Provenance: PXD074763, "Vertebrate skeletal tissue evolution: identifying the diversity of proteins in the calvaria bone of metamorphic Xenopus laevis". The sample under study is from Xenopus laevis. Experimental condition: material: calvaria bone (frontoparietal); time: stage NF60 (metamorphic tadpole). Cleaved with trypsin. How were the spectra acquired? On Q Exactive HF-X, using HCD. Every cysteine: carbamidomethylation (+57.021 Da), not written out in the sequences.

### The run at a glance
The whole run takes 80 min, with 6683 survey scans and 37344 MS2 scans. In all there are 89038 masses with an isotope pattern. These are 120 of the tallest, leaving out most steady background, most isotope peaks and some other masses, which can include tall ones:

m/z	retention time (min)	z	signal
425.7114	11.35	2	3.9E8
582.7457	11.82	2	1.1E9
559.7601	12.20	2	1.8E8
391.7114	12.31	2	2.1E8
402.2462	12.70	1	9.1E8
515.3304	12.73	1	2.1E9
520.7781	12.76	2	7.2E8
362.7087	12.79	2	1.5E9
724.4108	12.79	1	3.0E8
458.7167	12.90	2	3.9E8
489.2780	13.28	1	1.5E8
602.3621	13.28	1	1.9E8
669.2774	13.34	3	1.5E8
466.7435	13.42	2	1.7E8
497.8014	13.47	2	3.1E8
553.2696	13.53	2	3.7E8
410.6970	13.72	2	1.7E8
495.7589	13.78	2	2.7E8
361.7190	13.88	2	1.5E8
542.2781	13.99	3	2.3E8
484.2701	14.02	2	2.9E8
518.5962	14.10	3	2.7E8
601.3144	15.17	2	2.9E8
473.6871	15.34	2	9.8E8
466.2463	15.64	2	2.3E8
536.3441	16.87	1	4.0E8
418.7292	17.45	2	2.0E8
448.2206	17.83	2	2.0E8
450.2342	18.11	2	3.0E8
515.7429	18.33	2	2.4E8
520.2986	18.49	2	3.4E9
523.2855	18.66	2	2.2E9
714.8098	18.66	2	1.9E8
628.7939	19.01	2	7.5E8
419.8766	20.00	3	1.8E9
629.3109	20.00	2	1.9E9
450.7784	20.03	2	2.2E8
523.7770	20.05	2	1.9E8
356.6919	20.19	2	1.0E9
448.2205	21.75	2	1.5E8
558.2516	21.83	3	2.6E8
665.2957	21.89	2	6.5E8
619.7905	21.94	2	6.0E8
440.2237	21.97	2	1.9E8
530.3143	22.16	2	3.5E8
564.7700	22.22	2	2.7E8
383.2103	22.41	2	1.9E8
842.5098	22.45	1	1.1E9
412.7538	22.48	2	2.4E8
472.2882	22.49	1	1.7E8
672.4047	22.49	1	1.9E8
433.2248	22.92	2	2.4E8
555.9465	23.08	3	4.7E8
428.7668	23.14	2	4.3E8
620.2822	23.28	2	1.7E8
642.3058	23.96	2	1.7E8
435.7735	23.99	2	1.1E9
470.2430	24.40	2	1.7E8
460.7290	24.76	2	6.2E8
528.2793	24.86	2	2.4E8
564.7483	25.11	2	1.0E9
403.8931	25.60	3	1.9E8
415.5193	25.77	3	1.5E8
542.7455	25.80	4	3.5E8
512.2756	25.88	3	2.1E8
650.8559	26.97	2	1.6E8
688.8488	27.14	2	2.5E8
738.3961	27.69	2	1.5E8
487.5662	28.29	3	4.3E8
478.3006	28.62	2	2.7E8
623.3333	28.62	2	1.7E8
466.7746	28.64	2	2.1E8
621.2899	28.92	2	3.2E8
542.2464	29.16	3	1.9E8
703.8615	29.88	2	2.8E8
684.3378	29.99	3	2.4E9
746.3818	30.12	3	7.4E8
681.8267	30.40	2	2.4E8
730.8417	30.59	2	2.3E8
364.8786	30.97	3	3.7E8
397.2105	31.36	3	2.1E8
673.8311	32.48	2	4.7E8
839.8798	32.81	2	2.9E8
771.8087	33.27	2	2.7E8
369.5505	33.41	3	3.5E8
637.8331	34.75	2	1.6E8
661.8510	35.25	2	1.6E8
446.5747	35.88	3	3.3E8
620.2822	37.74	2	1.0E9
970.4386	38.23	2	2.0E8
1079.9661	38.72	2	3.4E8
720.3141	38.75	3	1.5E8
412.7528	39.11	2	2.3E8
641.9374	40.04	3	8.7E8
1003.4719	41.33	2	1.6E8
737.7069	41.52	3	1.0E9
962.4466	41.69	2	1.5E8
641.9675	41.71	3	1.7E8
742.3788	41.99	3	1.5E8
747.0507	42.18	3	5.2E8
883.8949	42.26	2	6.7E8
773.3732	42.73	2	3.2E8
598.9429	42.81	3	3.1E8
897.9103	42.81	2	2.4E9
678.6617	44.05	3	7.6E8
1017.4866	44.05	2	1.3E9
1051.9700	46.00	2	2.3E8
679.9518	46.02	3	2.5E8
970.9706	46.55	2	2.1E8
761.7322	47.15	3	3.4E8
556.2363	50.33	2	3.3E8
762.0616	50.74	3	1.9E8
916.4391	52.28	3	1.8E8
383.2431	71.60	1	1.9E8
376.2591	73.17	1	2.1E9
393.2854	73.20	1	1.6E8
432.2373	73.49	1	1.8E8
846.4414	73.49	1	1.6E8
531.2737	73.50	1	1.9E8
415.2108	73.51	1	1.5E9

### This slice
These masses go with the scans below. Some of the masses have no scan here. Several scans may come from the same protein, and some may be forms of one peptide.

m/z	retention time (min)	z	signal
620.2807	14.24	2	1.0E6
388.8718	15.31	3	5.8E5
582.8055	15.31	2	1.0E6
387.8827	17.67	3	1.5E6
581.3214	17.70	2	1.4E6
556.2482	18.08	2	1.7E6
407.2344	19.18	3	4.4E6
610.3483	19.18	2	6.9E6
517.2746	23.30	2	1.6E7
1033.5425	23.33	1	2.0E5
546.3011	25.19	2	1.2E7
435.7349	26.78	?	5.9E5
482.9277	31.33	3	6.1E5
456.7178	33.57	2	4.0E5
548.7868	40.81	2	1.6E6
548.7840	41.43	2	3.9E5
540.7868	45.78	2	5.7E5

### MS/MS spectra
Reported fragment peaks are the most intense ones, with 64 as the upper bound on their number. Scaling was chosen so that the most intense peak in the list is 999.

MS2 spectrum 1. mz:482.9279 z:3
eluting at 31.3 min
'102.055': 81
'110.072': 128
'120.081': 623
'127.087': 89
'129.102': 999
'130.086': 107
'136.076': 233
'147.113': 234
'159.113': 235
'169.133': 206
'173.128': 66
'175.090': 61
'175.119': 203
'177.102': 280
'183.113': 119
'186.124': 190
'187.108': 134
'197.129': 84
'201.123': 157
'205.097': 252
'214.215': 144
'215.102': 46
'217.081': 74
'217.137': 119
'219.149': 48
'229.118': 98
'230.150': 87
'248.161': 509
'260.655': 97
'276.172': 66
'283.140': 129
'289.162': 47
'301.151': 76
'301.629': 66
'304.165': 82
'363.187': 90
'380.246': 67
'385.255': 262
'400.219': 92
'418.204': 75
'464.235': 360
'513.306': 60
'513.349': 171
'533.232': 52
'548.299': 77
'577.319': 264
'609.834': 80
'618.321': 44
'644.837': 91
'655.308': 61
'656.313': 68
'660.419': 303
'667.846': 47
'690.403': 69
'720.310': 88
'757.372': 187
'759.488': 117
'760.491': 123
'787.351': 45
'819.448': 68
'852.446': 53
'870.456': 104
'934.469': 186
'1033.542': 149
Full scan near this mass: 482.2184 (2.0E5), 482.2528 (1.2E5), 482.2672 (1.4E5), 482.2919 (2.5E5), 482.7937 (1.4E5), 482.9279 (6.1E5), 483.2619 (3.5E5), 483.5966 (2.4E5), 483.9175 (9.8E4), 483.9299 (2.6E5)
Suggested sequence: LDGKVDELLTDTK
Estimated confidence: confident
Alternatives: nothing close
Explained peaks:
'102.055': 81 "imm(E)"
'110.072': 128 "?"
'120.081': 623 "?"
'127.087': 89 "?"
'129.102': 999 "y1-H2O"
'130.086': 107 "y1-NH3"
'136.076': 233 "?"
'147.113': 234 "y1"
'159.113': 235 "?"
'169.133': 206 "?"
'173.128': 66 "?"
'175.090': 61 "?"
'175.119': 203 "?"
'177.102': 280 "?"
'183.113': 119 "?"
'186.124': 190 "?"
'187.108': 134 "?"
'197.129': 84 "?"
'201.123': 157 "a2"
'205.097': 252 "?"
'214.215': 144 "?"
'215.102': 46 "?"
'217.081': 74 "?"
'217.137': 119 "?"
'219.149': 48 "?"
'229.118': 98 "b2"
'230.150': 87 "y2-H2O"
'248.161': 509 "y2"
'260.655': 97 "?"
'276.172': 66 "?"
'283.140': 129 "?"
'289.162': 47 "y5++"
'301.151': 76 "int(DGK)"
'301.629': 66 "?"
'304.165': 82 "?"
'363.187': 90 "y3"
'380.246': 67 "?"
'385.255': 262 "?"
'400.219': 92 "int(DGKV)"
'418.204': 75 "?"
'464.235': 360 "y4"
'513.306': 60 "b5"
'513.349': 171 "?"
'533.232': 52 "?"
'548.299': 77 "?"
'577.319': 264 "y5"
'609.834': 80 "y11++"
'618.321': 44 "?"
'644.837': 91 "?"
'655.308': 61 "?"
'656.313': 68 "?"
'660.419': 303 "?"
'667.846': 47 "?"
'690.403': 69 "y6"
'720.310': 88 "?"
'757.372': 187 "b7"
'759.488': 117 "?"
'760.491': 123 "?"
'787.351': 45 "?"
'819.448': 68 "y7"
'852.446': 53 "b8-H2O"
'870.456': 104 "b8"
'934.469': 186 "y8"
'1033.542': 149 "y9"

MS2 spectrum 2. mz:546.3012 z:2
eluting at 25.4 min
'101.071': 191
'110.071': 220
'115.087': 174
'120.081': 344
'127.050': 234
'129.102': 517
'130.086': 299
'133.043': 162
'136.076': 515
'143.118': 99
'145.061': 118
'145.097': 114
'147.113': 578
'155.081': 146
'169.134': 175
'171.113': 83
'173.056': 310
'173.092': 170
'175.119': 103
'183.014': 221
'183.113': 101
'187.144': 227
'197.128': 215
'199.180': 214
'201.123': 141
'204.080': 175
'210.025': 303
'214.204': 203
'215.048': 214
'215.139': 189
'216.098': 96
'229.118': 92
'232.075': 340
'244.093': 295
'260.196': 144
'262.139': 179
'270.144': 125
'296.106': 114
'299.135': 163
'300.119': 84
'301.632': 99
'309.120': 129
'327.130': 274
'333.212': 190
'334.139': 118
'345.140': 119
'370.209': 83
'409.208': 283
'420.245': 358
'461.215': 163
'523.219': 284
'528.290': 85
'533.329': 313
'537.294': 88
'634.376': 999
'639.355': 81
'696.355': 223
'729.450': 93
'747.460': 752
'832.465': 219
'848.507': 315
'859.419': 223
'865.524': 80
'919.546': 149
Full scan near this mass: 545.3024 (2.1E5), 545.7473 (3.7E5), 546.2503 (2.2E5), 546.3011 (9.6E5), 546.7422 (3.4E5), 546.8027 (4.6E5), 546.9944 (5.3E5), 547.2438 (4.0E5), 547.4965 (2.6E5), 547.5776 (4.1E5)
Suggested sequence: GDATLTISSVK
Estimated confidence: confident
Alternatives: nothing close
Explained peaks:
'101.071': 191 "?"
'110.071': 220 "?"
'115.087': 174 "?"
'120.081': 344 "?"
'127.050': 234 "?"
'129.102': 517 "y1-H2O"
'130.086': 299 "y1-NH3"
'133.043': 162 "?"
'136.076': 515 "?"
'143.118': 99 "?"
'145.061': 118 "a2"
'145.097': 114 "?"
'147.113': 578 "y1"
'155.081': 146 "?"
'169.134': 175 "?"
'171.113': 83 "?"
'173.056': 310 "b2"
'173.092': 170 "?"
'175.119': 103 "?"
'183.014': 221 "?"
'183.113': 101 "?"
'187.144': 227 "?"
'197.128': 215 "?"
'199.180': 214 "?"
'201.123': 141 "?"
'204.080': 175 "?"
'210.025': 303 "?"
'214.204': 203 "?"
'215.048': 214 "?"
'215.139': 189 "?"
'216.098': 96 "a3"
'229.118': 92 "?"
'232.075': 340 "?"
'244.093': 295 "b3"
'260.196': 144 "?"
'262.139': 179 "?"
'270.144': 125 "?"
'296.106': 114 "?"
'299.135': 163 "?"
'300.119': 84 "?"
'301.632': 99 "?"
'309.120': 129 "?"
'327.130': 274 "b4-H2O"
'333.212': 190 "y3"
'334.139': 118 "?"
'345.140': 119 "b4"
'370.209': 83 "?"
'409.208': 283 "?"
'420.245': 358 "y4"
'461.215': 163 "?"
'523.219': 284 "?"
'528.290': 85 "?"
'533.329': 313 "y5"
'537.294': 88 "prec-H2O++"
'634.376': 999 "y6"
'639.355': 81 "?"
'696.355': 223 "?"
'729.450': 93 "y7-H2O"
'747.460': 752 "y7"
'832.465': 219 "?"
'848.507': 315 "y8"
'859.419': 223 "?"
'865.524': 80 "?"
'919.546': 149 "y9"

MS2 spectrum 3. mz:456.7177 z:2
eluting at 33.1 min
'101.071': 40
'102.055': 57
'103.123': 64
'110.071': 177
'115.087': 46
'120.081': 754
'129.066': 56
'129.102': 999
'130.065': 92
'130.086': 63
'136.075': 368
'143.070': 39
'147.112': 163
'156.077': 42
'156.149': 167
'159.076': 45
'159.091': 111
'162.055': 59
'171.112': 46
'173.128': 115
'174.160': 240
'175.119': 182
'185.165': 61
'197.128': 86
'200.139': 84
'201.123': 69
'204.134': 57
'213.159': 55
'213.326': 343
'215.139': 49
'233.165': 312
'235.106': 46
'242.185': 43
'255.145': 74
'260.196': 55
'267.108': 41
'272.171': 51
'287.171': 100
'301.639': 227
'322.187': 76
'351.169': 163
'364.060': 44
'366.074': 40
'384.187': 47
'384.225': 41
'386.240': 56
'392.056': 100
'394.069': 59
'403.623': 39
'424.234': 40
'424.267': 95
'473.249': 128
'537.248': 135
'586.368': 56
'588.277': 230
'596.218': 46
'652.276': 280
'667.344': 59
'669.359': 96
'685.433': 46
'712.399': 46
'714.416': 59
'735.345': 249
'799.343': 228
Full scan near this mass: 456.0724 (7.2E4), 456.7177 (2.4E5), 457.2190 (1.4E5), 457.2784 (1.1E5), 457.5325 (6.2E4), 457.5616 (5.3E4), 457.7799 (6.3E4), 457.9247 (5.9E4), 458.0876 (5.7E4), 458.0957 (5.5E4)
Suggested sequence: IFDWM(ox)GK
Estimated confidence: confident
Alternatives: nothing close
Explained peaks:
'101.071': 40 "?"
'102.055': 57 "?"
'103.123': 64 "?"
'110.071': 177 "?"
'115.087': 46 "?"
'120.081': 754 "imm(F)"
'129.066': 56 "?"
'129.102': 999 "y1-H2O"
'130.065': 92 "?"
'130.086': 63 "y1-NH3"
'136.075': 368 "?"
'143.070': 39 "?"
'147.112': 163 "y1"
'156.077': 42 "?"
'156.149': 167 "?"
'159.076': 45 "?"
'159.091': 111 "imm(W)"
'162.055': 59 "?"
'171.112': 46 "?"
'173.128': 115 "?"
'174.160': 240 "?"
'175.119': 182 "?"
'185.165': 61 "?"
'197.128': 86 "?"
'200.139': 84 "?"
'201.123': 69 "?"
'204.134': 57 "y2"
'213.159': 55 "?"
'213.326': 343 "?"
'215.139': 49 "?"
'233.165': 312 "a2"
'235.106': 46 "?"
'242.185': 43 "?"
'255.145': 74 "?"
'260.196': 55 "?"
'267.108': 41 "?"
'272.171': 51 "?"
'287.171': 100 "y3-CH4SO"
'301.639': 227 "?"
'322.187': 76 "?"
'351.169': 163 "y3"
'364.060': 44 "?"
'366.074': 40 "?"
'384.187': 47 "?"
'384.225': 41 "?"
'386.240': 56 "?"
'392.056': 100 "?"
'394.069': 59 "?"
'403.623': 39 "?"
'424.234': 40 "?"
'424.267': 95 "?"
'473.249': 128 "y4-CH4SO"
'537.248': 135 "y4"
'586.368': 56 "?"
'588.277': 230 "y5-CH4SO"
'596.218': 46 "int(FDWM(ox))"
'652.276': 280 "y5"
'667.344': 59 "?"
'669.359': 96 "?"
'685.433': 46 "?"
'712.399': 46 "?"
'714.416': 59 "?"
'735.345': 249 "y6-CH4SO"
'799.343': 228 "y6"

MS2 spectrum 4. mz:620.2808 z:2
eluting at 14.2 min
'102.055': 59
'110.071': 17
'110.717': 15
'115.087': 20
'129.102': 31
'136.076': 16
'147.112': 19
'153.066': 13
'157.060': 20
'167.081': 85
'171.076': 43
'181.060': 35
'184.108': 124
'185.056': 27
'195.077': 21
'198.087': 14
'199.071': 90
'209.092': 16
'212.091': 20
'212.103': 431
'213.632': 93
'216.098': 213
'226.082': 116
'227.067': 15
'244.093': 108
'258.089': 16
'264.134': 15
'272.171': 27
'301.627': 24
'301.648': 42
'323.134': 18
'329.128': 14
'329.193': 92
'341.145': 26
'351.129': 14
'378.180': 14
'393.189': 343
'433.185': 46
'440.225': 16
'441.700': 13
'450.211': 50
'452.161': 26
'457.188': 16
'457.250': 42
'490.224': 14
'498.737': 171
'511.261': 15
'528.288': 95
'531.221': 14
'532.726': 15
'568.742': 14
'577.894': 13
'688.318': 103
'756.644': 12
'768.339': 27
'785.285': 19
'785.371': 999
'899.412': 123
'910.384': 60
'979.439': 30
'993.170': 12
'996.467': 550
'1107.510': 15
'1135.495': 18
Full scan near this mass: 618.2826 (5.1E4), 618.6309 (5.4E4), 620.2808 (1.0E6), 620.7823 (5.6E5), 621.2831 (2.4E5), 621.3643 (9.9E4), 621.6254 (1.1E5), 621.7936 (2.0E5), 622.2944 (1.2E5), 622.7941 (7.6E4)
Suggested sequence: NEPNPCAQGPR
Estimated confidence: confident
Alternatives: nothing close
Explained peaks:
'102.055': 59 "imm(E)"
'110.071': 17 "?"
'110.717': 15 "?"
'115.087': 20 "?"
'129.102': 31 "?"
'136.076': 16 "?"
'147.112': 19 "?"
'153.066': 13 "?"
'157.060': 20 "?"
'167.081': 85 "?"
'171.076': 43 "?"
'181.060': 35 "?"
'184.108': 124 "int(PN-CO)"
'185.056': 27 "?"
'195.077': 21 "?"
'198.087': 14 "?"
'199.071': 90 "?"
'209.092': 16 "?"
'212.091': 20 "?"
'212.103': 431 "int(PN)"
'213.632': 93 "?"
'216.098': 213 "a2"
'226.082': 116 "b2-H2O"
'227.067': 15 "b2-NH3"
'244.093': 108 "b2"
'258.089': 16 "int(PC)"
'264.134': 15 "?"
'272.171': 27 "y2"
'301.627': 24 "?"
'301.648': 42 "?"
'323.134': 18 "b3-H2O"
'329.128': 14 "int(PCA)"
'329.193': 92 "y3"
'341.145': 26 "b3"
'351.129': 14 "?"
'378.180': 14 "?"
'393.189': 343 "y7++"
'433.185': 46 "?"
'440.225': 16 "y4-NH3"
'441.700': 13 "y8-NH3++"
'450.211': 50 "y8++"
'452.161': 26 "?"
'457.188': 16 "int(PCAQ)"
'457.250': 42 "y4"
'490.224': 14 "y9-NH3++"
'498.737': 171 "y9++"
'511.261': 15 "y5-NH3"
'528.288': 95 "y5"
'531.221': 14 "?"
'532.726': 15 "?"
'568.742': 14 "?"
'577.894': 13 "?"
'688.318': 103 "y6"
'756.644': 12 "?"
'768.339': 27 "y7-NH3"
'785.285': 19 "?"
'785.371': 999 "y7"
'899.412': 123 "y8"
'910.384': 60 "?"
'979.439': 30 "y9-NH3"
'993.170': 12 "?"
'996.467': 550 "y9"
'1107.510': 15 "?"
'1135.495': 18 "?"

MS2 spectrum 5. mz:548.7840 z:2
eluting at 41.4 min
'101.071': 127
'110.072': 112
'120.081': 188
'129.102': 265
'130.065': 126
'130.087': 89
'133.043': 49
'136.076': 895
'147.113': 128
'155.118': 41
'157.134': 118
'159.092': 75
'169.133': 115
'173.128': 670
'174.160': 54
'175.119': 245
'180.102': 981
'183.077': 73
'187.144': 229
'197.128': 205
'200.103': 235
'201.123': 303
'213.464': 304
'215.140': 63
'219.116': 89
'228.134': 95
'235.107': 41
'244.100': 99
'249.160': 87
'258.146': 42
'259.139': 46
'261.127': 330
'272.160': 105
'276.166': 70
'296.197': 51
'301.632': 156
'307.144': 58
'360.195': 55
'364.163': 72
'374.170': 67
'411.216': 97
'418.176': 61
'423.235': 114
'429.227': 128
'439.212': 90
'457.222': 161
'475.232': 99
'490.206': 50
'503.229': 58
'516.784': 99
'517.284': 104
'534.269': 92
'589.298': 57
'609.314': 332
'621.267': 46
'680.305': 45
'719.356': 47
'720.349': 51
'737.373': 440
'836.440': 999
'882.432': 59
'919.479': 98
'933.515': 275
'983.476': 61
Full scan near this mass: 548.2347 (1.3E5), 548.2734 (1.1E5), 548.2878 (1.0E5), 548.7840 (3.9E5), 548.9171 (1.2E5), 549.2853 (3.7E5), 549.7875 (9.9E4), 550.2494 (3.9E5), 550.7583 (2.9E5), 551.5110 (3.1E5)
Suggested sequence: LM(ox)VQWFTR
Estimated confidence: confident
Alternatives: nothing close
Explained peaks:
'101.071': 127 "imm(Q)"
'110.072': 112 "?"
'120.081': 188 "imm(F)"
'129.102': 265 "?"
'130.065': 126 "?"
'130.087': 89 "?"
'133.043': 49 "?"
'136.076': 895 "?"
'147.113': 128 "?"
'155.118': 41 "?"
'157.134': 118 "?"
'159.092': 75 "imm(W)"
'169.133': 115 "?"
'173.128': 670 "?"
'174.160': 54 "?"
'175.119': 245 "y1"
'180.102': 981 "?"
'183.077': 73 "?"
'187.144': 229 "?"
'197.128': 205 "b2-CH4SO"
'200.103': 235 "?"
'201.123': 303 "?"
'213.464': 304 "?"
'215.140': 63 "?"
'219.116': 89 "?"
'228.134': 95 "?"
'235.107': 41 "?"
'244.100': 99 "?"
'249.160': 87 "?"
'258.146': 42 "?"
'259.139': 46 "y2-NH3"
'261.127': 330 "b2"
'272.160': 105 "?"
'276.166': 70 "y2"
'296.197': 51 "b3-CH4SO"
'301.632': 156 "?"
'307.144': 58 "?"
'360.195': 55 "b3"
'364.163': 72 "?"
'374.170': 67 "?"
'411.216': 97 "?"
'418.176': 61 "?"
'423.235': 114 "y3"
'429.227': 128 "?"
'439.212': 90 "?"
'457.222': 161 "?"
'475.232': 99 "?"
'490.206': 50 "?"
'503.229': 58 "?"
'516.784': 99 "prec-CH4SO++"
'517.284': 104 "prec-CH4SO++ 13C"
'534.269': 92 "?"
'589.298': 57 "?"
'609.314': 332 "y4"
'621.267': 46 "?"
'680.305': 45 "?"
'719.356': 47 "y5-H2O"
'720.349': 51 "y5-NH3"
'737.373': 440 "y5"
'836.440': 999 "y6"
'882.432': 59 "?"
'919.479': 98 "y7-CH4SO"
'933.515': 275 "?"
'983.476': 61 "y7"

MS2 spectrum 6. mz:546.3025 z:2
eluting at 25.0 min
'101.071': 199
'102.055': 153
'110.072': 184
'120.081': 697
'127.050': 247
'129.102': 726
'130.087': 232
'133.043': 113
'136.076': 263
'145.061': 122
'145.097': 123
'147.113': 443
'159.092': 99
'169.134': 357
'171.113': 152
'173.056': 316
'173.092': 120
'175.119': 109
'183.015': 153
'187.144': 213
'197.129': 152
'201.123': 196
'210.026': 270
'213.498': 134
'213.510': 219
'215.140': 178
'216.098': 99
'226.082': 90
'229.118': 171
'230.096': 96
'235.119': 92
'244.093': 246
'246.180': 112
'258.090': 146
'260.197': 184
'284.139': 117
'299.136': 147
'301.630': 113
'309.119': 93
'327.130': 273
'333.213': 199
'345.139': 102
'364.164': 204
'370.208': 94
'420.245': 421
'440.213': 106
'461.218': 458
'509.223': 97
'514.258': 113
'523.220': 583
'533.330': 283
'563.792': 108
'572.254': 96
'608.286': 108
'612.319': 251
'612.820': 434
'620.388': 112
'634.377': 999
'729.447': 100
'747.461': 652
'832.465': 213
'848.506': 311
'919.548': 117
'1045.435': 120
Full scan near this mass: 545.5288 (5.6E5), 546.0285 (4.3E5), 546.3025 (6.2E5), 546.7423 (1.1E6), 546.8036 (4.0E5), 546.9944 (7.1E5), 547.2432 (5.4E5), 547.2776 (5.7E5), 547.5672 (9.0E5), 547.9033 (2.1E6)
The same precursor as scan 2 and at about the same time. The peaks in common include that scan's y1, y3, y4, y5, y6, y7, y8 and y9.
Suggested sequence: GDATLTISSVK
Estimated confidence: confident
Alternatives: nothing close
Explained peaks:
'101.071': 199 "?"
'102.055': 153 "?"
'110.072': 184 "?"
'120.081': 697 "?"
'127.050': 247 "?"
'129.102': 726 "y1-H2O"
'130.087': 232 "y1-NH3"
'133.043': 113 "?"
'136.076': 263 "?"
'145.061': 122 "a2"
'145.097': 123 "?"
'147.113': 443 "y1"
'159.092': 99 "?"
'169.134': 357 "?"
'171.113': 152 "?"
'173.056': 316 "b2"
'173.092': 120 "?"
'175.119': 109 "?"
'183.015': 153 "?"
'187.144': 213 "?"
'197.129': 152 "?"
'201.123': 196 "?"
'210.026': 270 "?"
'213.498': 134 "?"
'213.510': 219 "?"
'215.140': 178 "?"
'216.098': 99 "a3"
'226.082': 90 "b3-H2O"
'229.118': 171 "?"
'230.096': 96 "?"
'235.119': 92 "?"
'244.093': 246 "b3"
'246.180': 112 "y2"
'258.090': 146 "?"
'260.197': 184 "?"
'284.139': 117 "?"
'299.136': 147 "?"
'301.630': 113 "?"
'309.119': 93 "?"
'327.130': 273 "b4-H2O"
'333.213': 199 "y3"
'345.139': 102 "b4"
'364.164': 204 "?"
'370.208': 94 "?"
'420.245': 421 "y4"
'440.213': 106 "b5-H2O"
'461.218': 458 "?"
'509.223': 97 "?"
'514.258': 113 "?"
'523.220': 583 "?"
'533.330': 283 "y5"
'563.792': 108 "?"
'572.254': 96 "?"
'608.286': 108 "?"
'612.319': 251 "?"
'612.820': 434 "?"
'620.388': 112 "?"
'634.377': 999 "y6"
'729.447': 100 "y7-H2O"
'747.461': 652 "y7"
'832.465': 213 "?"
'848.506': 311 "y8"
'919.548': 117 "y9"
'1045.435': 120 "?"

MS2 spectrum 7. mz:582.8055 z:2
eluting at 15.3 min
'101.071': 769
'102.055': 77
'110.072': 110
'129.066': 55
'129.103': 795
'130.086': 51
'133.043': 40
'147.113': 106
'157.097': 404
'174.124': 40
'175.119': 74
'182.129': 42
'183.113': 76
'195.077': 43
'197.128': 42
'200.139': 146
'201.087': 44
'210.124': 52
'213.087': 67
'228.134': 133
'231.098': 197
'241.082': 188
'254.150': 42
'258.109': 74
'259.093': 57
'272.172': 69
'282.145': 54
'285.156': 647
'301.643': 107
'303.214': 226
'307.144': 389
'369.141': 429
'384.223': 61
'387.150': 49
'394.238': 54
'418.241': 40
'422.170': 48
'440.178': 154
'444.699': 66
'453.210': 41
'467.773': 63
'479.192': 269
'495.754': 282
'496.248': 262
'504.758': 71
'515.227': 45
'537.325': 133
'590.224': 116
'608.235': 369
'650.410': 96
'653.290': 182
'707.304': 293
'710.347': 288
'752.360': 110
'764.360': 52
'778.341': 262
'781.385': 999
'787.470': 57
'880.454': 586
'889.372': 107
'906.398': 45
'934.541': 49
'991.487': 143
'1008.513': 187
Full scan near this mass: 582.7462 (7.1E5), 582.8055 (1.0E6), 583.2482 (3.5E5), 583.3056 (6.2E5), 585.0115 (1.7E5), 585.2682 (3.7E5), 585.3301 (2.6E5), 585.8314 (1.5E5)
Suggested sequence: GVQVAEYDRK
Estimated confidence: confident
Alternatives: nothing close
Explained peaks:
'101.071': 769 "imm(Q)"
'102.055': 77 "imm(E)"
'110.072': 110 "?"
'129.066': 55 "?"
'129.103': 795 "a2"
'130.086': 51 "y1-NH3"
'133.043': 40 "?"
'147.113': 106 "y1"
'157.097': 404 "b2"
'174.124': 40 "?"
'175.119': 74 "?"
'182.129': 42 "?"
'183.113': 76 "?"
'195.077': 43 "?"
'197.128': 42 "?"
'200.139': 146 "int(VQ-CO)"
'201.087': 44 "int(AE)"
'210.124': 52 "?"
'213.087': 67 "?"
'228.134': 133 "int(VQ)"
'231.098': 197 "?"
'241.082': 188 "?"
'254.150': 42 "?"
'258.109': 74 "?"
'259.093': 57 "?"
'272.172': 69 "?"
'282.145': 54 "?"
'285.156': 647 "b3"
'301.643': 107 "?"
'303.214': 226 "y2"
'307.144': 389 "?"
'369.141': 429 "?"
'384.223': 61 "b4"
'387.150': 49 "?"
'394.238': 54 "?"
'418.241': 40 "y3"
'422.170': 48 "?"
'440.178': 154 "?"
'444.699': 66 "?"
'453.210': 41 "?"
'467.773': 63 "?"
'479.192': 269 "?"
'495.754': 282 "y8-H2O++"
'496.248': 262 "y8-NH3++"
'504.758': 71 "y8++"
'515.227': 45 "?"
'537.325': 133 "?"
'590.224': 116 "?"
'608.235': 369 "?"
'650.410': 96 "?"
'653.290': 182 "?"
'707.304': 293 "?"
'710.347': 288 "y5"
'752.360': 110 "?"
'764.360': 52 "y6-NH3"
'778.341': 262 "?"
'781.385': 999 "y6"
'787.470': 57 "?"
'880.454': 586 "y7"
'889.372': 107 "?"
'906.398': 45 "?"
'934.541': 49 "?"
'991.487': 143 "y8-NH3"
'1008.513': 187 "y8"
Probable second peptide in the scan: EEQAVEGDCK, charge 2, m/z 582.75; its peaks: 259.093 -> b2; 307.144 -> y2; 387.150 -> b3; 422.170 -> y3; 479.192 -> y4; 608.235 -> y5; 707.304 -> y6; 778.341 -> y7; 906.398 -> y8

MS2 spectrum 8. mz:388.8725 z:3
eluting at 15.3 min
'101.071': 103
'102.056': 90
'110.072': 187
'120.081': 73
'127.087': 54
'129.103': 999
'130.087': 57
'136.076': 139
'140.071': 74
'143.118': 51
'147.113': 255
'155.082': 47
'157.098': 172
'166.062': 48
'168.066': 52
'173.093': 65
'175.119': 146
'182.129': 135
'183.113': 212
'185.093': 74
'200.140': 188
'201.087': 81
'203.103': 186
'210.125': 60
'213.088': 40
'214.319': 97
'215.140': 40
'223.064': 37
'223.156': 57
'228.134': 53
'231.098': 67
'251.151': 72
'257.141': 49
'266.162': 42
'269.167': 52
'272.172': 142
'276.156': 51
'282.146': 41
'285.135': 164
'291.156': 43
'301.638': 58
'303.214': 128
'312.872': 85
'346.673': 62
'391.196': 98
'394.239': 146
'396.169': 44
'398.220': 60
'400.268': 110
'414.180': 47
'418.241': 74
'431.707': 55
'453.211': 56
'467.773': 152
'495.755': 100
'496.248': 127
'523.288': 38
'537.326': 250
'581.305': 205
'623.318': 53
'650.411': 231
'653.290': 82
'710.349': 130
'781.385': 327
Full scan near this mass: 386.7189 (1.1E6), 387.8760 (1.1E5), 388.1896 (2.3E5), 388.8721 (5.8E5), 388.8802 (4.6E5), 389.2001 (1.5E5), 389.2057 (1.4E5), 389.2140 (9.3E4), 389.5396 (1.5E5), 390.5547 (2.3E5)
The same neutral mass as scan 7, in a different charge state and at about the same time. The peaks in common include scan 7's b2, y1, y2, y3, y5 and y6.
Suggested sequence: GVQVAEYDRK
Estimated confidence: confident
Alternatives: nothing close
Explained peaks:
'101.071': 103 "imm(Q)"
'102.056': 90 "imm(E)"
'110.072': 187 "?"
'120.081': 73 "?"
'127.087': 54 "?"
'129.103': 999 "a2"
'130.087': 57 "y1-NH3"
'136.076': 139 "imm(Y)"
'140.071': 74 "?"
'143.118': 51 "?"
'147.113': 255 "y1"
'155.082': 47 "?"
'157.098': 172 "b2"
'166.062': 48 "?"
'168.066': 52 "?"
'173.093': 65 "int(AE-CO)"
'175.119': 146 "?"
'182.129': 135 "?"
'183.113': 212 "?"
'185.093': 74 "?"
'200.140': 188 "int(VQ-CO)"
'201.087': 81 "int(AE)"
'203.103': 186 "?"
'210.125': 60 "?"
'213.088': 40 "?"
'214.319': 97 "?"
'215.140': 40 "?"
'223.064': 37 "?"
'223.156': 57 "?"
'228.134': 53 "int(VQ)"
'231.098': 67 "?"
'251.151': 72 "?"
'257.141': 49 "?"
'266.162': 42 "?"
'269.167': 52 "?"
'272.172': 142 "?"
'276.156': 51 "?"
'282.146': 41 "?"
'285.135': 164 "?"
'291.156': 43 "y4++"
'301.638': 58 "?"
'303.214': 128 "y2"
'312.872': 85 "?"
'346.673': 62 "y5-H2O++"
'391.196': 98 "y6++"
'394.239': 146 "?"
'396.169': 44 "?"
'398.220': 60 "?"
'400.268': 110 "?"
'414.180': 47 "?"
'418.241': 74 "y3"
'431.707': 55 "?"
'453.211': 56 "?"
'467.773': 152 "?"
'495.755': 100 "y8-H2O++"
'496.248': 127 "y8-NH3++"
'523.288': 38 "?"
'537.326': 250 "?"
'581.305': 205 "y4"
'623.318': 53 "?"
'650.411': 231 "?"
'653.290': 82 "?"
'710.349': 130 "y5"
'781.385': 327 "y6"

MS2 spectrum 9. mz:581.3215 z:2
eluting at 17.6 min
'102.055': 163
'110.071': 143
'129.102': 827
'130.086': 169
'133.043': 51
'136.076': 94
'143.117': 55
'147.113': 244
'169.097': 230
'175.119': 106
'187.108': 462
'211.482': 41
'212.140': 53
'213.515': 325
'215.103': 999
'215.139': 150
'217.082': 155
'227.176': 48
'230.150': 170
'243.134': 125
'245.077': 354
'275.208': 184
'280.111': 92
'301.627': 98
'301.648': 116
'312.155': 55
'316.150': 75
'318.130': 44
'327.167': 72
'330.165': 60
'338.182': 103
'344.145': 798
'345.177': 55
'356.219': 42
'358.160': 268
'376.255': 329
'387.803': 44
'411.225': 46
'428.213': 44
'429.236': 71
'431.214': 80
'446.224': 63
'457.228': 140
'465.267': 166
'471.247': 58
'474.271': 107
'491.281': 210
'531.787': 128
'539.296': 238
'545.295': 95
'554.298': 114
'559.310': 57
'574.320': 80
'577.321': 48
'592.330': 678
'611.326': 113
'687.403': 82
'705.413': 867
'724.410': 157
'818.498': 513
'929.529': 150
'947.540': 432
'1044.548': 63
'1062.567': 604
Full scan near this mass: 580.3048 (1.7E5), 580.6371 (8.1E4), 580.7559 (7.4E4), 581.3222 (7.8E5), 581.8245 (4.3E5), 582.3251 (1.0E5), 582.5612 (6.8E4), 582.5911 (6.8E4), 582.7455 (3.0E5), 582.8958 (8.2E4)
Suggested sequence: VDELLTDTKK
Estimated confidence: confident
Alternatives: nothing close
Explained peaks:
'102.055': 163 "imm(E)"
'110.071': 143 "?"
'129.102': 827 "y1-H2O"
'130.086': 169 "y1-NH3"
'133.043': 51 "?"
'136.076': 94 "?"
'143.117': 55 "?"
'147.113': 244 "y1"
'169.097': 230 "?"
'175.119': 106 "?"
'187.108': 462 "a2"
'211.482': 41 "?"
'212.140': 53 "int(TK-H2O)"
'213.515': 325 "?"
'215.103': 999 "b2"
'215.139': 150 "int(LT)"
'217.082': 155 "int(TD)"
'227.176': 48 "int(LL)"
'230.150': 170 "int(TK)"
'243.134': 125 "int(EL)"
'245.077': 354 "int(DE)"
'275.208': 184 "y2"
'280.111': 92 "?"
'301.627': 98 "?"
'301.648': 116 "?"
'312.155': 55 "int(LTD-H2O)"
'316.150': 75 "a3"
'318.130': 44 "int(TDT)"
'327.167': 72 "int(DTK-H2O)"
'330.165': 60 "int(LTD)"
'338.182': 103 "?"
'344.145': 798 "b3"
'345.177': 55 "int(DTK)"
'356.219': 42 "int(ELL)"
'358.160': 268 "int(DEL)"
'376.255': 329 "y3"
'387.803': 44 "?"
'411.225': 46 "?"
'428.213': 44 "?"
'429.236': 71 "a4"
'431.214': 80 "int(LTDT)"
'446.224': 63 "int(TDTK)"
'457.228': 140 "b4"
'465.267': 166 "y8-H2O++"
'471.247': 58 "int(DELL)"
'474.271': 107 "y8++"
'491.281': 210 "y4"
'531.787': 128 "y9++"
'539.296': 238 "?"
'545.295': 95 "?"
'554.298': 114 "?"
'559.310': 57 "?"
'574.320': 80 "y5-H2O"
'577.321': 48 "?"
'592.330': 678 "y5"
'611.326': 113 "?"
'687.403': 82 "y6-H2O"
'705.413': 867 "y6"
'724.410': 157 "?"
'818.498': 513 "y7"
'929.529': 150 "y8-H2O"
'947.540': 432 "y8"
'1044.548': 63 "y9-H2O"
'1062.567': 604 "y9"

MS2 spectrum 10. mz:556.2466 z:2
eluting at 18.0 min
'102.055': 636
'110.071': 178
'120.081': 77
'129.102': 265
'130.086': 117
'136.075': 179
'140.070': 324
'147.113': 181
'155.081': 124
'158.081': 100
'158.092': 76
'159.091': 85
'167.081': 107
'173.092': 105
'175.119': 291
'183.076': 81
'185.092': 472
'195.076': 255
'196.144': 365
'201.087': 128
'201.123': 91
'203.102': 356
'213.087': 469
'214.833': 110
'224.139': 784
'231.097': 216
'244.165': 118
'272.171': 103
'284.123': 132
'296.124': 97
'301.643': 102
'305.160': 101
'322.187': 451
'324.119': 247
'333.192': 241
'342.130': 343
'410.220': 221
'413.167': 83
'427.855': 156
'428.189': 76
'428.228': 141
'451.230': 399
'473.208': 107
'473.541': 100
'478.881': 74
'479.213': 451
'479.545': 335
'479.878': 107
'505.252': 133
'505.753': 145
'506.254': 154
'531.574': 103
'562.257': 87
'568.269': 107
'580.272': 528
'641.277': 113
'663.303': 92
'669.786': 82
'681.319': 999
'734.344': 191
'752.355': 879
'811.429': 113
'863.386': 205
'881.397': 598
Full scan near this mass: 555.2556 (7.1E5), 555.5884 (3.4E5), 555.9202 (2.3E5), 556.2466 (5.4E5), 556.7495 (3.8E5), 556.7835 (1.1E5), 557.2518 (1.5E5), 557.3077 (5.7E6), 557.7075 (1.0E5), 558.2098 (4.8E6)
Suggested sequence: ETEATEEFR
Estimated confidence: confident
Alternatives: nothing close
Explained peaks:
'102.055': 636 "a1"
'110.071': 178 "?"
'120.081': 77 "imm(F)"
'129.102': 265 "?"
'130.086': 117 "?"
'136.075': 179 "?"
'140.070': 324 "?"
'147.113': 181 "?"
'155.081': 124 "int(AT-H2O)"
'158.081': 100 "?"
'158.092': 76 "y1-NH3"
'159.091': 85 "?"
'167.081': 107 "?"
'173.092': 105 "int(AT)"
'175.119': 291 "y1"
'183.076': 81 "int(EA-H2O)"
'185.092': 472 "?"
'195.076': 255 "?"
'196.144': 365 "?"
'201.087': 128 "int(EA)"
'201.123': 91 "?"
'203.102': 356 "a2"
'213.087': 469 "b2-H2O"
'214.833': 110 "?"
'224.139': 784 "?"
'231.097': 216 "b2"
'244.165': 118 "?"
'272.171': 103 "?"
'284.123': 132 "?"
'296.124': 97 "?"
'301.643': 102 "?"
'305.160': 101 "y2-NH3"
'322.187': 451 "y2"
'324.119': 247 "?"
'333.192': 241 "?"
'342.130': 343 "b3-H2O"
'410.220': 221 "?"
'413.167': 83 "b4-H2O"
'427.855': 156 "?"
'428.189': 76 "?"
'428.228': 141 "?"
'451.230': 399 "y3"
'473.208': 107 "?"
'473.541': 100 "?"
'478.881': 74 "?"
'479.213': 451 "?"
'479.545': 335 "?"
'479.878': 107 "?"
'505.252': 133 "?"
'505.753': 145 "?"
'506.254': 154 "?"
'531.574': 103 "?"
'562.257': 87 "y4-H2O"
'568.269': 107 "?"
'580.272': 528 "y4"
'641.277': 113 "?"
'663.303': 92 "y5-H2O"
'669.786': 82 "?"
'681.319': 999 "y5"
'734.344': 191 "y6-H2O"
'752.355': 879 "y6"
'811.429': 113 "?"
'863.386': 205 "y7-H2O"
'881.397': 598 "y7"

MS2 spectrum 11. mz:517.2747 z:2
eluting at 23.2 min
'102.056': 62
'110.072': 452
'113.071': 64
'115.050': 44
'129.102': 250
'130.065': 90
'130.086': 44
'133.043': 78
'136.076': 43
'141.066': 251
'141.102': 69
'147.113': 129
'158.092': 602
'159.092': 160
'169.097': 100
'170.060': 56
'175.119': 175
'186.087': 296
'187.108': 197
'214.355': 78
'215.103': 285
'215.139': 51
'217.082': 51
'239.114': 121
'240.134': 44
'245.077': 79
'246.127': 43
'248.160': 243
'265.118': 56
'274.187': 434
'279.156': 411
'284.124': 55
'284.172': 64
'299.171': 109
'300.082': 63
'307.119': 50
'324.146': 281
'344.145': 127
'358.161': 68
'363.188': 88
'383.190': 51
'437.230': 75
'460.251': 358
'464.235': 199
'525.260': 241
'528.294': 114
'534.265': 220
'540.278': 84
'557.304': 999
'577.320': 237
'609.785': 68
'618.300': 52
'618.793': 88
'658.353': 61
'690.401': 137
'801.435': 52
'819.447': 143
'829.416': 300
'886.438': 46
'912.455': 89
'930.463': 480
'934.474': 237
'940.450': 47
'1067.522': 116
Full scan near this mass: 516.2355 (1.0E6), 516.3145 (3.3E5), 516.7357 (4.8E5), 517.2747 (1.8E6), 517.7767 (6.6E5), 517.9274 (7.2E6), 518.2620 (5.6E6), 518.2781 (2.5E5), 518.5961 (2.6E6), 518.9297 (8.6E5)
Relative to scan 9, this peptide measures about 128.09 Da lighter. Shared peaks include scan 9's b2, b3 and y1. Shifted by that mass: scan 9's y3 to 248.160 (y2 here), y4 to 363.188 (y3 here), y5 to 464.235 (y4 here), y6 to 577.320 (y5 here), y7 to 690.401 (y6 here).
Suggested sequence: VDELLTDTK
Estimated confidence: confident
Alternatives: nothing close
Explained peaks:
'102.056': 62 "imm(E)"
'110.072': 452 "?"
'113.071': 64 "?"
'115.050': 44 "?"
'129.102': 250 "y1-H2O"
'130.065': 90 "?"
'130.086': 44 "y1-NH3"
'133.043': 78 "?"
'136.076': 43 "?"
'141.066': 251 "?"
'141.102': 69 "?"
'147.113': 129 "y1"
'158.092': 602 "?"
'159.092': 160 "?"
'169.097': 100 "?"
'170.060': 56 "?"
'175.119': 175 "?"
'186.087': 296 "?"
'187.108': 197 "a2"
'214.355': 78 "?"
'215.103': 285 "b2"
'215.139': 51 "?"
'217.082': 51 "?"
'239.114': 121 "?"
'240.134': 44 "?"
'245.077': 79 "?"
'246.127': 43 "?"
'248.160': 243 "y2"
'265.118': 56 "?"
'274.187': 434 "?"
'279.156': 411 "?"
'284.124': 55 "?"
'284.172': 64 "?"
'299.171': 109 "?"
'300.082': 63 "?"
'307.119': 50 "?"
'324.146': 281 "?"
'344.145': 127 "b3"
'358.161': 68 "int(DEL)"
'363.188': 88 "y3"
'383.190': 51 "?"
'437.230': 75 "?"
'460.251': 358 "?"
'464.235': 199 "y4"
'525.260': 241 "?"
'528.294': 114 "?"
'534.265': 220 "?"
'540.278': 84 "?"
'557.304': 999 "?"
'577.320': 237 "y5"
'609.785': 68 "?"
'618.300': 52 "?"
'618.793': 88 "?"
'658.353': 61 "?"
'690.401': 137 "y6"
'801.435': 52 "y7-H2O"
'819.447': 143 "y7"
'829.416': 300 "?"
'886.438': 46 "?"
'912.455': 89 "?"
'930.463': 480 "?"
'934.474': 237 "y8"
'940.450': 47 "?"
'1067.522': 116 "?"
Probable second peptide in the scan: NALWHTGNTPGEVR, charge 3, m/z 517.93; its peaks: 175.119 -> y1; 186.087 -> b2; 274.187 -> y2; 299.171 -> b3; 460.251 -> y4; 557.304 -> y5; 658.353 -> y6; 829.416 -> y8; 930.463 -> y9; 1067.522 -> y10

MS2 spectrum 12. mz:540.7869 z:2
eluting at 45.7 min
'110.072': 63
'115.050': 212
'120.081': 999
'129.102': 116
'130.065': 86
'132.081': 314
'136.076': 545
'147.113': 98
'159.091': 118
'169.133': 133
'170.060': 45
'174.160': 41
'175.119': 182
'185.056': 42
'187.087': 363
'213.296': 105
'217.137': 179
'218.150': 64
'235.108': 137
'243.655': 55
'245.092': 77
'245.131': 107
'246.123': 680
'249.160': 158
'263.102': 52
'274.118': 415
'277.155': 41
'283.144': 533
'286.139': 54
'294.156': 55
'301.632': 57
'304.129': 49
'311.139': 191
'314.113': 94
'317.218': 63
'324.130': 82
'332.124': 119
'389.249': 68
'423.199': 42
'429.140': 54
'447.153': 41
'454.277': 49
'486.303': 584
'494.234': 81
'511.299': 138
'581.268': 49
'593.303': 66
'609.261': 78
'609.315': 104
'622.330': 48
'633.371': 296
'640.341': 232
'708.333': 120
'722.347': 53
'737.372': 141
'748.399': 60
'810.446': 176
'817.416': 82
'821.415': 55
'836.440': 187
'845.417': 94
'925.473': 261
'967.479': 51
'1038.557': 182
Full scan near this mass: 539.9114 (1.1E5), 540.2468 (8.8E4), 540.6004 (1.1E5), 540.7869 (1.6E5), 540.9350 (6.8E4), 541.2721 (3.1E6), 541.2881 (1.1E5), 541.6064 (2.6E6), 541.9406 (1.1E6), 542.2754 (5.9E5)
Against scan 5, this peptide measures about 15.99 Da lighter. Recurring here: scan 5's y1, y4, y5 and y6. Moved by the same mass: scan 5's b2 to 245.131, y7 to 967.479.
Suggested sequence: LMVQWFTR
Estimated confidence: confident
Alternatives: nothing close
Explained peaks:
'110.072': 63 "?"
'115.050': 212 "?"
'120.081': 999 "imm(F)"
'129.102': 116 "?"
'130.065': 86 "?"
'132.081': 314 "?"
'136.076': 545 "?"
'147.113': 98 "?"
'159.091': 118 "imm(W)"
'169.133': 133 "?"
'170.060': 45 "?"
'174.160': 41 "?"
'175.119': 182 "y1"
'185.056': 42 "?"
'187.087': 363 "?"
'213.296': 105 "?"
'217.137': 179 "a2"
'218.150': 64 "?"
'235.108': 137 "?"
'243.655': 55 "?"
'245.092': 77 "?"
'245.131': 107 "b2"
'246.123': 680 "?"
'249.160': 158 "?"
'263.102': 52 "?"
'274.118': 415 "?"
'277.155': 41 "?"
'283.144': 533 "?"
'286.139': 54 "?"
'294.156': 55 "?"
'301.632': 57 "?"
'304.129': 49 "?"
'311.139': 191 "?"
'314.113': 94 "?"
'317.218': 63 "?"
'324.130': 82 "?"
'332.124': 119 "?"
'389.249': 68 "?"
'423.199': 42 "?"
'429.140': 54 "?"
'447.153': 41 "?"
'454.277': 49 "?"
'486.303': 584 "?"
'494.234': 81 "?"
'511.299': 138 "?"
'581.268': 49 "?"
'593.303': 66 "?"
'609.261': 78 "?"
'609.315': 104 "y4"
'622.330': 48 "?"
'633.371': 296 "?"
'640.341': 232 "?"
'708.333': 120 "?"
'722.347': 53 "?"
'737.372': 141 "y5"
'748.399': 60 "?"
'810.446': 176 "?"
'817.416': 82 "?"
'821.415': 55 "?"
'836.440': 187 "y6"
'845.417': 94 "?"
'925.473': 261 "?"
'967.479': 51 "y7"
'1038.557': 182 "?"

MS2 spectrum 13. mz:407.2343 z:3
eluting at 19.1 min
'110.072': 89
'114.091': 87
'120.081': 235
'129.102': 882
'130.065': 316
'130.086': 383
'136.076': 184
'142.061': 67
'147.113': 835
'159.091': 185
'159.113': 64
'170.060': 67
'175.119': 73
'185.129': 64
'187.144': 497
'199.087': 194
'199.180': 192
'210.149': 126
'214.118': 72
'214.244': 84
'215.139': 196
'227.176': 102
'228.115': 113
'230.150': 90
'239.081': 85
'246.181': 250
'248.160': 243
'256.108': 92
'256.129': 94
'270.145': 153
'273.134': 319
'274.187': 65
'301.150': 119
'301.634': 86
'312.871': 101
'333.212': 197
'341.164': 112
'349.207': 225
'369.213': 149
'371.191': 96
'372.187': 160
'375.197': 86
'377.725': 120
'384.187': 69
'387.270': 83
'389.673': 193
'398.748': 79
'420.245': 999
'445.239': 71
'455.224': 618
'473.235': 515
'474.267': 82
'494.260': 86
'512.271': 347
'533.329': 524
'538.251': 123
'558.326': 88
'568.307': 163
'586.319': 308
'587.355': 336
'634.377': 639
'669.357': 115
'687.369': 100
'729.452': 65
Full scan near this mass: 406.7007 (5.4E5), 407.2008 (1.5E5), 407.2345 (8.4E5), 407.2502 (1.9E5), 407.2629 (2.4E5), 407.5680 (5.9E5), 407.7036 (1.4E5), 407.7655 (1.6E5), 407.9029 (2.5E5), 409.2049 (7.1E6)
Against scan 6, the neutral mass is about 128.09 Da heavier. Shared peaks include scan 6's y1, y2, y3, y4, y5 and y6. Moved by the same mass: scan 6's b2 to 301.150 (b3 here), b3 to 372.187 (b4 here), b4 to 473.235 (b5 here).
Suggested sequence: KGDATLTISSVK
Estimated confidence: confident
Alternatives: nothing close
Explained peaks:
'110.072': 89 "?"
'114.091': 87 "?"
'120.081': 235 "?"
'129.102': 882 "y1-H2O"
'130.065': 316 "?"
'130.086': 383 "y1-NH3"
'136.076': 184 "?"
'142.061': 67 "?"
'147.113': 835 "y1"
'159.091': 185 "?"
'159.113': 64 "?"
'170.060': 67 "?"
'175.119': 73 "?"
'185.129': 64 "?"
'187.144': 497 "int(TL-CO)"
'199.087': 194 "?"
'199.180': 192 "?"
'210.149': 126 "?"
'214.118': 72 "?"
'214.244': 84 "?"
'215.139': 196 "int(TL)"
'227.176': 102 "?"
'228.115': 113 "b5-H2O++"
'230.150': 90 "?"
'239.081': 85 "?"
'246.181': 250 "y2"
'248.160': 243 "?"
'256.108': 92 "?"
'256.129': 94 "?"
'270.145': 153 "?"
'273.134': 319 "?"
'274.187': 65 "?"
'301.150': 119 "b3"
'301.634': 86 "?"
'312.871': 101 "?"
'333.212': 197 "y3"
'341.164': 112 "?"
'349.207': 225 "?"
'369.213': 149 "?"
'371.191': 96 "?"
'372.187': 160 "b4"
'375.197': 86 "?"
'377.725': 120 "?"
'384.187': 69 "?"
'387.270': 83 "?"
'389.673': 193 "?"
'398.748': 79 "?"
'420.245': 999 "y4"
'445.239': 71 "a5"
'455.224': 618 "b5-H2O"
'473.235': 515 "b5"
'474.267': 82 "?"
'494.260': 86 "?"
'512.271': 347 "?"
'533.329': 524 "y5"
'538.251': 123 "?"
'558.326': 88 "a6"
'568.307': 163 "b6-H2O"
'586.319': 308 "b6"
'587.355': 336 "?"
'634.377': 639 "y6"
'669.357': 115 "b7-H2O"
'687.369': 100 "b7"
'729.452': 65 "y7-H2O"

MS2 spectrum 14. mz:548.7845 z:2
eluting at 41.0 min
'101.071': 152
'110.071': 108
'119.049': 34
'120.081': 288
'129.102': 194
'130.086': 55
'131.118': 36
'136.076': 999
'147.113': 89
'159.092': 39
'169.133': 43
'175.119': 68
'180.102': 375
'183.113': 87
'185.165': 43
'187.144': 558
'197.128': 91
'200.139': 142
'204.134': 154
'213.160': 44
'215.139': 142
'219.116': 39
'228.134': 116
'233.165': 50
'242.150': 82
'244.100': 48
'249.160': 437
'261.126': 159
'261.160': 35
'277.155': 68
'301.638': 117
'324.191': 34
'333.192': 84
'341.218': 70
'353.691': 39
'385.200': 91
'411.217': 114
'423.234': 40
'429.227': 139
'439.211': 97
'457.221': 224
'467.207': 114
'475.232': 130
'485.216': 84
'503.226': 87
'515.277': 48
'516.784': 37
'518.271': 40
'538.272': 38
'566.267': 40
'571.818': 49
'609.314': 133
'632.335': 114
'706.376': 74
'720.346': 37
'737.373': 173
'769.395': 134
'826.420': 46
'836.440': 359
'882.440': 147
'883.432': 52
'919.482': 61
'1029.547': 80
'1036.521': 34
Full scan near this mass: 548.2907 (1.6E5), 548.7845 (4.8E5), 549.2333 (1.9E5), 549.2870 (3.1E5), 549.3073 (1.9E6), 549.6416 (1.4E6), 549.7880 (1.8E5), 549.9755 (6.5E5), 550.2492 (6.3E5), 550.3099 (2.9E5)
Same precursor as scan 5 and at about the same time. Recurring here: scan 5's b2, y1, y3, y4, y5 and y6.
Suggested sequence: LM(ox)VQWFTR
Estimated confidence: confident
Alternatives: nothing close
Explained peaks:
'101.071': 152 "imm(Q)"
'110.071': 108 "?"
'119.049': 34 "?"
'120.081': 288 "imm(F)"
'129.102': 194 "?"
'130.086': 55 "?"
'131.118': 36 "?"
'136.076': 999 "?"
'147.113': 89 "?"
'159.092': 39 "imm(W)"
'169.133': 43 "?"
'175.119': 68 "y1"
'180.102': 375 "?"
'183.113': 87 "?"
'185.165': 43 "?"
'187.144': 558 "?"
'197.128': 91 "b2-CH4SO"
'200.139': 142 "?"
'204.134': 154 "?"
'213.160': 44 "?"
'215.139': 142 "?"
'219.116': 39 "?"
'228.134': 116 "?"
'233.165': 50 "?"
'242.150': 82 "?"
'244.100': 48 "?"
'249.160': 437 "?"
'261.126': 159 "b2"
'261.160': 35 "?"
'277.155': 68 "?"
'301.638': 117 "?"
'324.191': 34 "?"
'333.192': 84 "?"
'341.218': 70 "?"
'353.691': 39 "?"
'385.200': 91 "?"
'411.217': 114 "?"
'423.234': 40 "y3"
'429.227': 139 "?"
'439.211': 97 "?"
'457.221': 224 "?"
'467.207': 114 "?"
'475.232': 130 "?"
'485.216': 84 "?"
'503.226': 87 "?"
'515.277': 48 "?"
'516.784': 37 "prec-CH4SO++"
'518.271': 40 "?"
'538.272': 38 "?"
'566.267': 40 "?"
'571.818': 49 "?"
'609.314': 133 "y4"
'632.335': 114 "?"
'706.376': 74 "?"
'720.346': 37 "y5-NH3"
'737.373': 173 "y5"
'769.395': 134 "?"
'826.420': 46 "?"
'836.440': 359 "y6"
'882.440': 147 "?"
'883.432': 52 "?"
'919.482': 61 "y7-CH4SO"
'1029.547': 80 "?"
'1036.521': 34 "?"

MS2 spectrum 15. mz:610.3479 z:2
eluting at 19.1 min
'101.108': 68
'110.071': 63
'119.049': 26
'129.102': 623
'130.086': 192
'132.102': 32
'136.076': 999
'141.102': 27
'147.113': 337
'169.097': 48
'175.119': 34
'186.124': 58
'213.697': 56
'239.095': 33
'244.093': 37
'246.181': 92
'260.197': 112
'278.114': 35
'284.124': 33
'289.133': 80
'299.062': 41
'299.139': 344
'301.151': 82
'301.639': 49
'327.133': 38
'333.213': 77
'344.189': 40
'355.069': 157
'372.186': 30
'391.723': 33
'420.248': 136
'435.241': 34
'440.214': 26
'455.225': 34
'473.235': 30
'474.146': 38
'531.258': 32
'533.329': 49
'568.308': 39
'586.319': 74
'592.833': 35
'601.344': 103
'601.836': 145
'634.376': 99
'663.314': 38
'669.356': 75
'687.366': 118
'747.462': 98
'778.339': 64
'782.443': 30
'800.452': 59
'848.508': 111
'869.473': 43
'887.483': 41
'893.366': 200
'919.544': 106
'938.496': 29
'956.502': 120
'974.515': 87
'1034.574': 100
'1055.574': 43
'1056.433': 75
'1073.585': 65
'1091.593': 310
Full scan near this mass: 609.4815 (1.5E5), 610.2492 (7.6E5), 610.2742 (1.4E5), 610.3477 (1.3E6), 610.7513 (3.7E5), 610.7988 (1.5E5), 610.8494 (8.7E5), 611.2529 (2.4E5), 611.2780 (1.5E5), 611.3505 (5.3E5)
The same neutral mass as scan 13, at another charge and at about the same time. The peaks in common include that scan's b6, b7, y1, y2, y3, y4, y5 and y6.
Suggested sequence: KGDATLTISSVK
Estimated confidence: confident
Alternatives: nothing close
Explained peaks:
'101.108': 68 "a1"
'110.071': 63 "?"
'119.049': 26 "?"
'129.102': 623 "y1-H2O"
'130.086': 192 "y1-NH3"
'132.102': 32 "?"
'136.076': 999 "?"
'141.102': 27 "?"
'147.113': 337 "y1"
'169.097': 48 "b2-NH3"
'175.119': 34 "?"
'186.124': 58 "b2"
'213.697': 56 "?"
'239.095': 33 "?"
'244.093': 37 "int(GDA)"
'246.181': 92 "y2"
'260.197': 112 "?"
'278.114': 35 "?"
'284.124': 33 "b3-NH3"
'289.133': 80 "?"
'299.062': 41 "?"
'299.139': 344 "?"
'301.151': 82 "b3"
'301.639': 49 "?"
'327.133': 38 "?"
'333.213': 77 "y3"
'344.189': 40 "b7++"
'355.069': 157 "?"
'372.186': 30 "b4"
'391.723': 33 "b8-H2O++"
'420.248': 136 "y4"
'435.241': 34 "b9-H2O++"
'440.214': 26 "?"
'455.225': 34 "b5-H2O"
'473.235': 30 "b5"
'474.146': 38 "?"
'531.258': 32 "?"
'533.329': 49 "y5"
'568.308': 39 "b6-H2O"
'586.319': 74 "b6"
'592.833': 35 "?"
'601.344': 103 "prec-H2O++"
'601.836': 145 "prec-NH3++"
'634.376': 99 "y6"
'663.314': 38 "?"
'669.356': 75 "b7-H2O"
'687.366': 118 "b7"
'747.462': 98 "y7"
'778.339': 64 "?"
'782.443': 30 "b8-H2O"
'800.452': 59 "b8"
'848.508': 111 "y8"
'869.473': 43 "b9-H2O"
'887.483': 41 "b9"
'893.366': 200 "?"
'919.544': 106 "y9"
'938.496': 29 "?"
'956.502': 120 "b10-H2O"
'974.515': 87 "b10"
'1034.574': 100 "y10"
'1055.574': 43 "b11-H2O"
'1056.433': 75 "?"
'1073.585': 65 "b11"
'1091.593': 310 "y11"

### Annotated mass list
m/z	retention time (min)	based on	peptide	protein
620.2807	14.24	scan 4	NEPNPCAQGPR	Uncharacterized protein XB22065625.L isoform X1 (A0A1L8FUR1)
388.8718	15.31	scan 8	GVQVAEYDRK	Uncharacterized protein LOC108704227 (A0A8J0U4U7)
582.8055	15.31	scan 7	GVQVAEYDRK	Uncharacterized protein LOC108704227 (A0A8J0U4U7)
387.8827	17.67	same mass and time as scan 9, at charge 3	VDELLTDTKK	Uncharacterized protein LOC108704227 (A0A8J0U4U7)
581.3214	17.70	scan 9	VDELLTDTKK	Uncharacterized protein LOC108704227 (A0A8J0U4U7)
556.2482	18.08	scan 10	ETEATEEFR	Uncharacterized protein XB22065625.L isoform X1 (A0A1L8FUR1)
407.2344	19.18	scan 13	KGDATLTISSVK	Uncharacterized protein LOC108704227 (A0A8J0U4U7)
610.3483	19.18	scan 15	KGDATLTISSVK	Uncharacterized protein LOC108704227 (A0A8J0U4U7)
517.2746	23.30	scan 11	VDELLTDTK	Uncharacterized protein LOC108704227 (A0A8J0U4U7)
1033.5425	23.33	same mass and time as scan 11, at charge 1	VDELLTDTK	Uncharacterized protein LOC108704227 (A0A8J0U4U7)
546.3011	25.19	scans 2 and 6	GDATLTISSVK	Uncharacterized protein LOC108704227 (A0A8J0U4U7)
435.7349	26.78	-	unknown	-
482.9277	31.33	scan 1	LDGKVDELLTDTK	Uncharacterized protein LOC108704227 (A0A8J0U4U7)
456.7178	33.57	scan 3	IFDWM(ox)GK	Uncharacterized protein LOC108704227 (A0A8J0U4U7)
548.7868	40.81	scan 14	LM(ox)VQWFTR	Uncharacterized protein LOC108704227 (A0A8J0U4U7)
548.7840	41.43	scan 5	LM(ox)VQWFTR	Uncharacterized protein LOC108704227 (A0A8J0U4U7)
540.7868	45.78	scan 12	LMVQWFTR	Uncharacterized protein LOC108704227 (A0A8J0U4U7)

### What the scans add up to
- Scans 1, 2, 3, 5, 6, 7, 8, 9, 11, 12, 13, 14 and 15: 8 peptides of Uncharacterized protein LOC108704227 (LOC108704227, A0A8J0U4U7). These scans cover residues 56-73, 90-101 and 150-170 of its 181 residues.
- Scans 4 and 10: 2 peptides of Uncharacterized protein XB22065625.L isoform X1 (XB22065625.L, A0A1L8FUR1). These scans cover residues 88-96 and 137-147 of its 218 residues.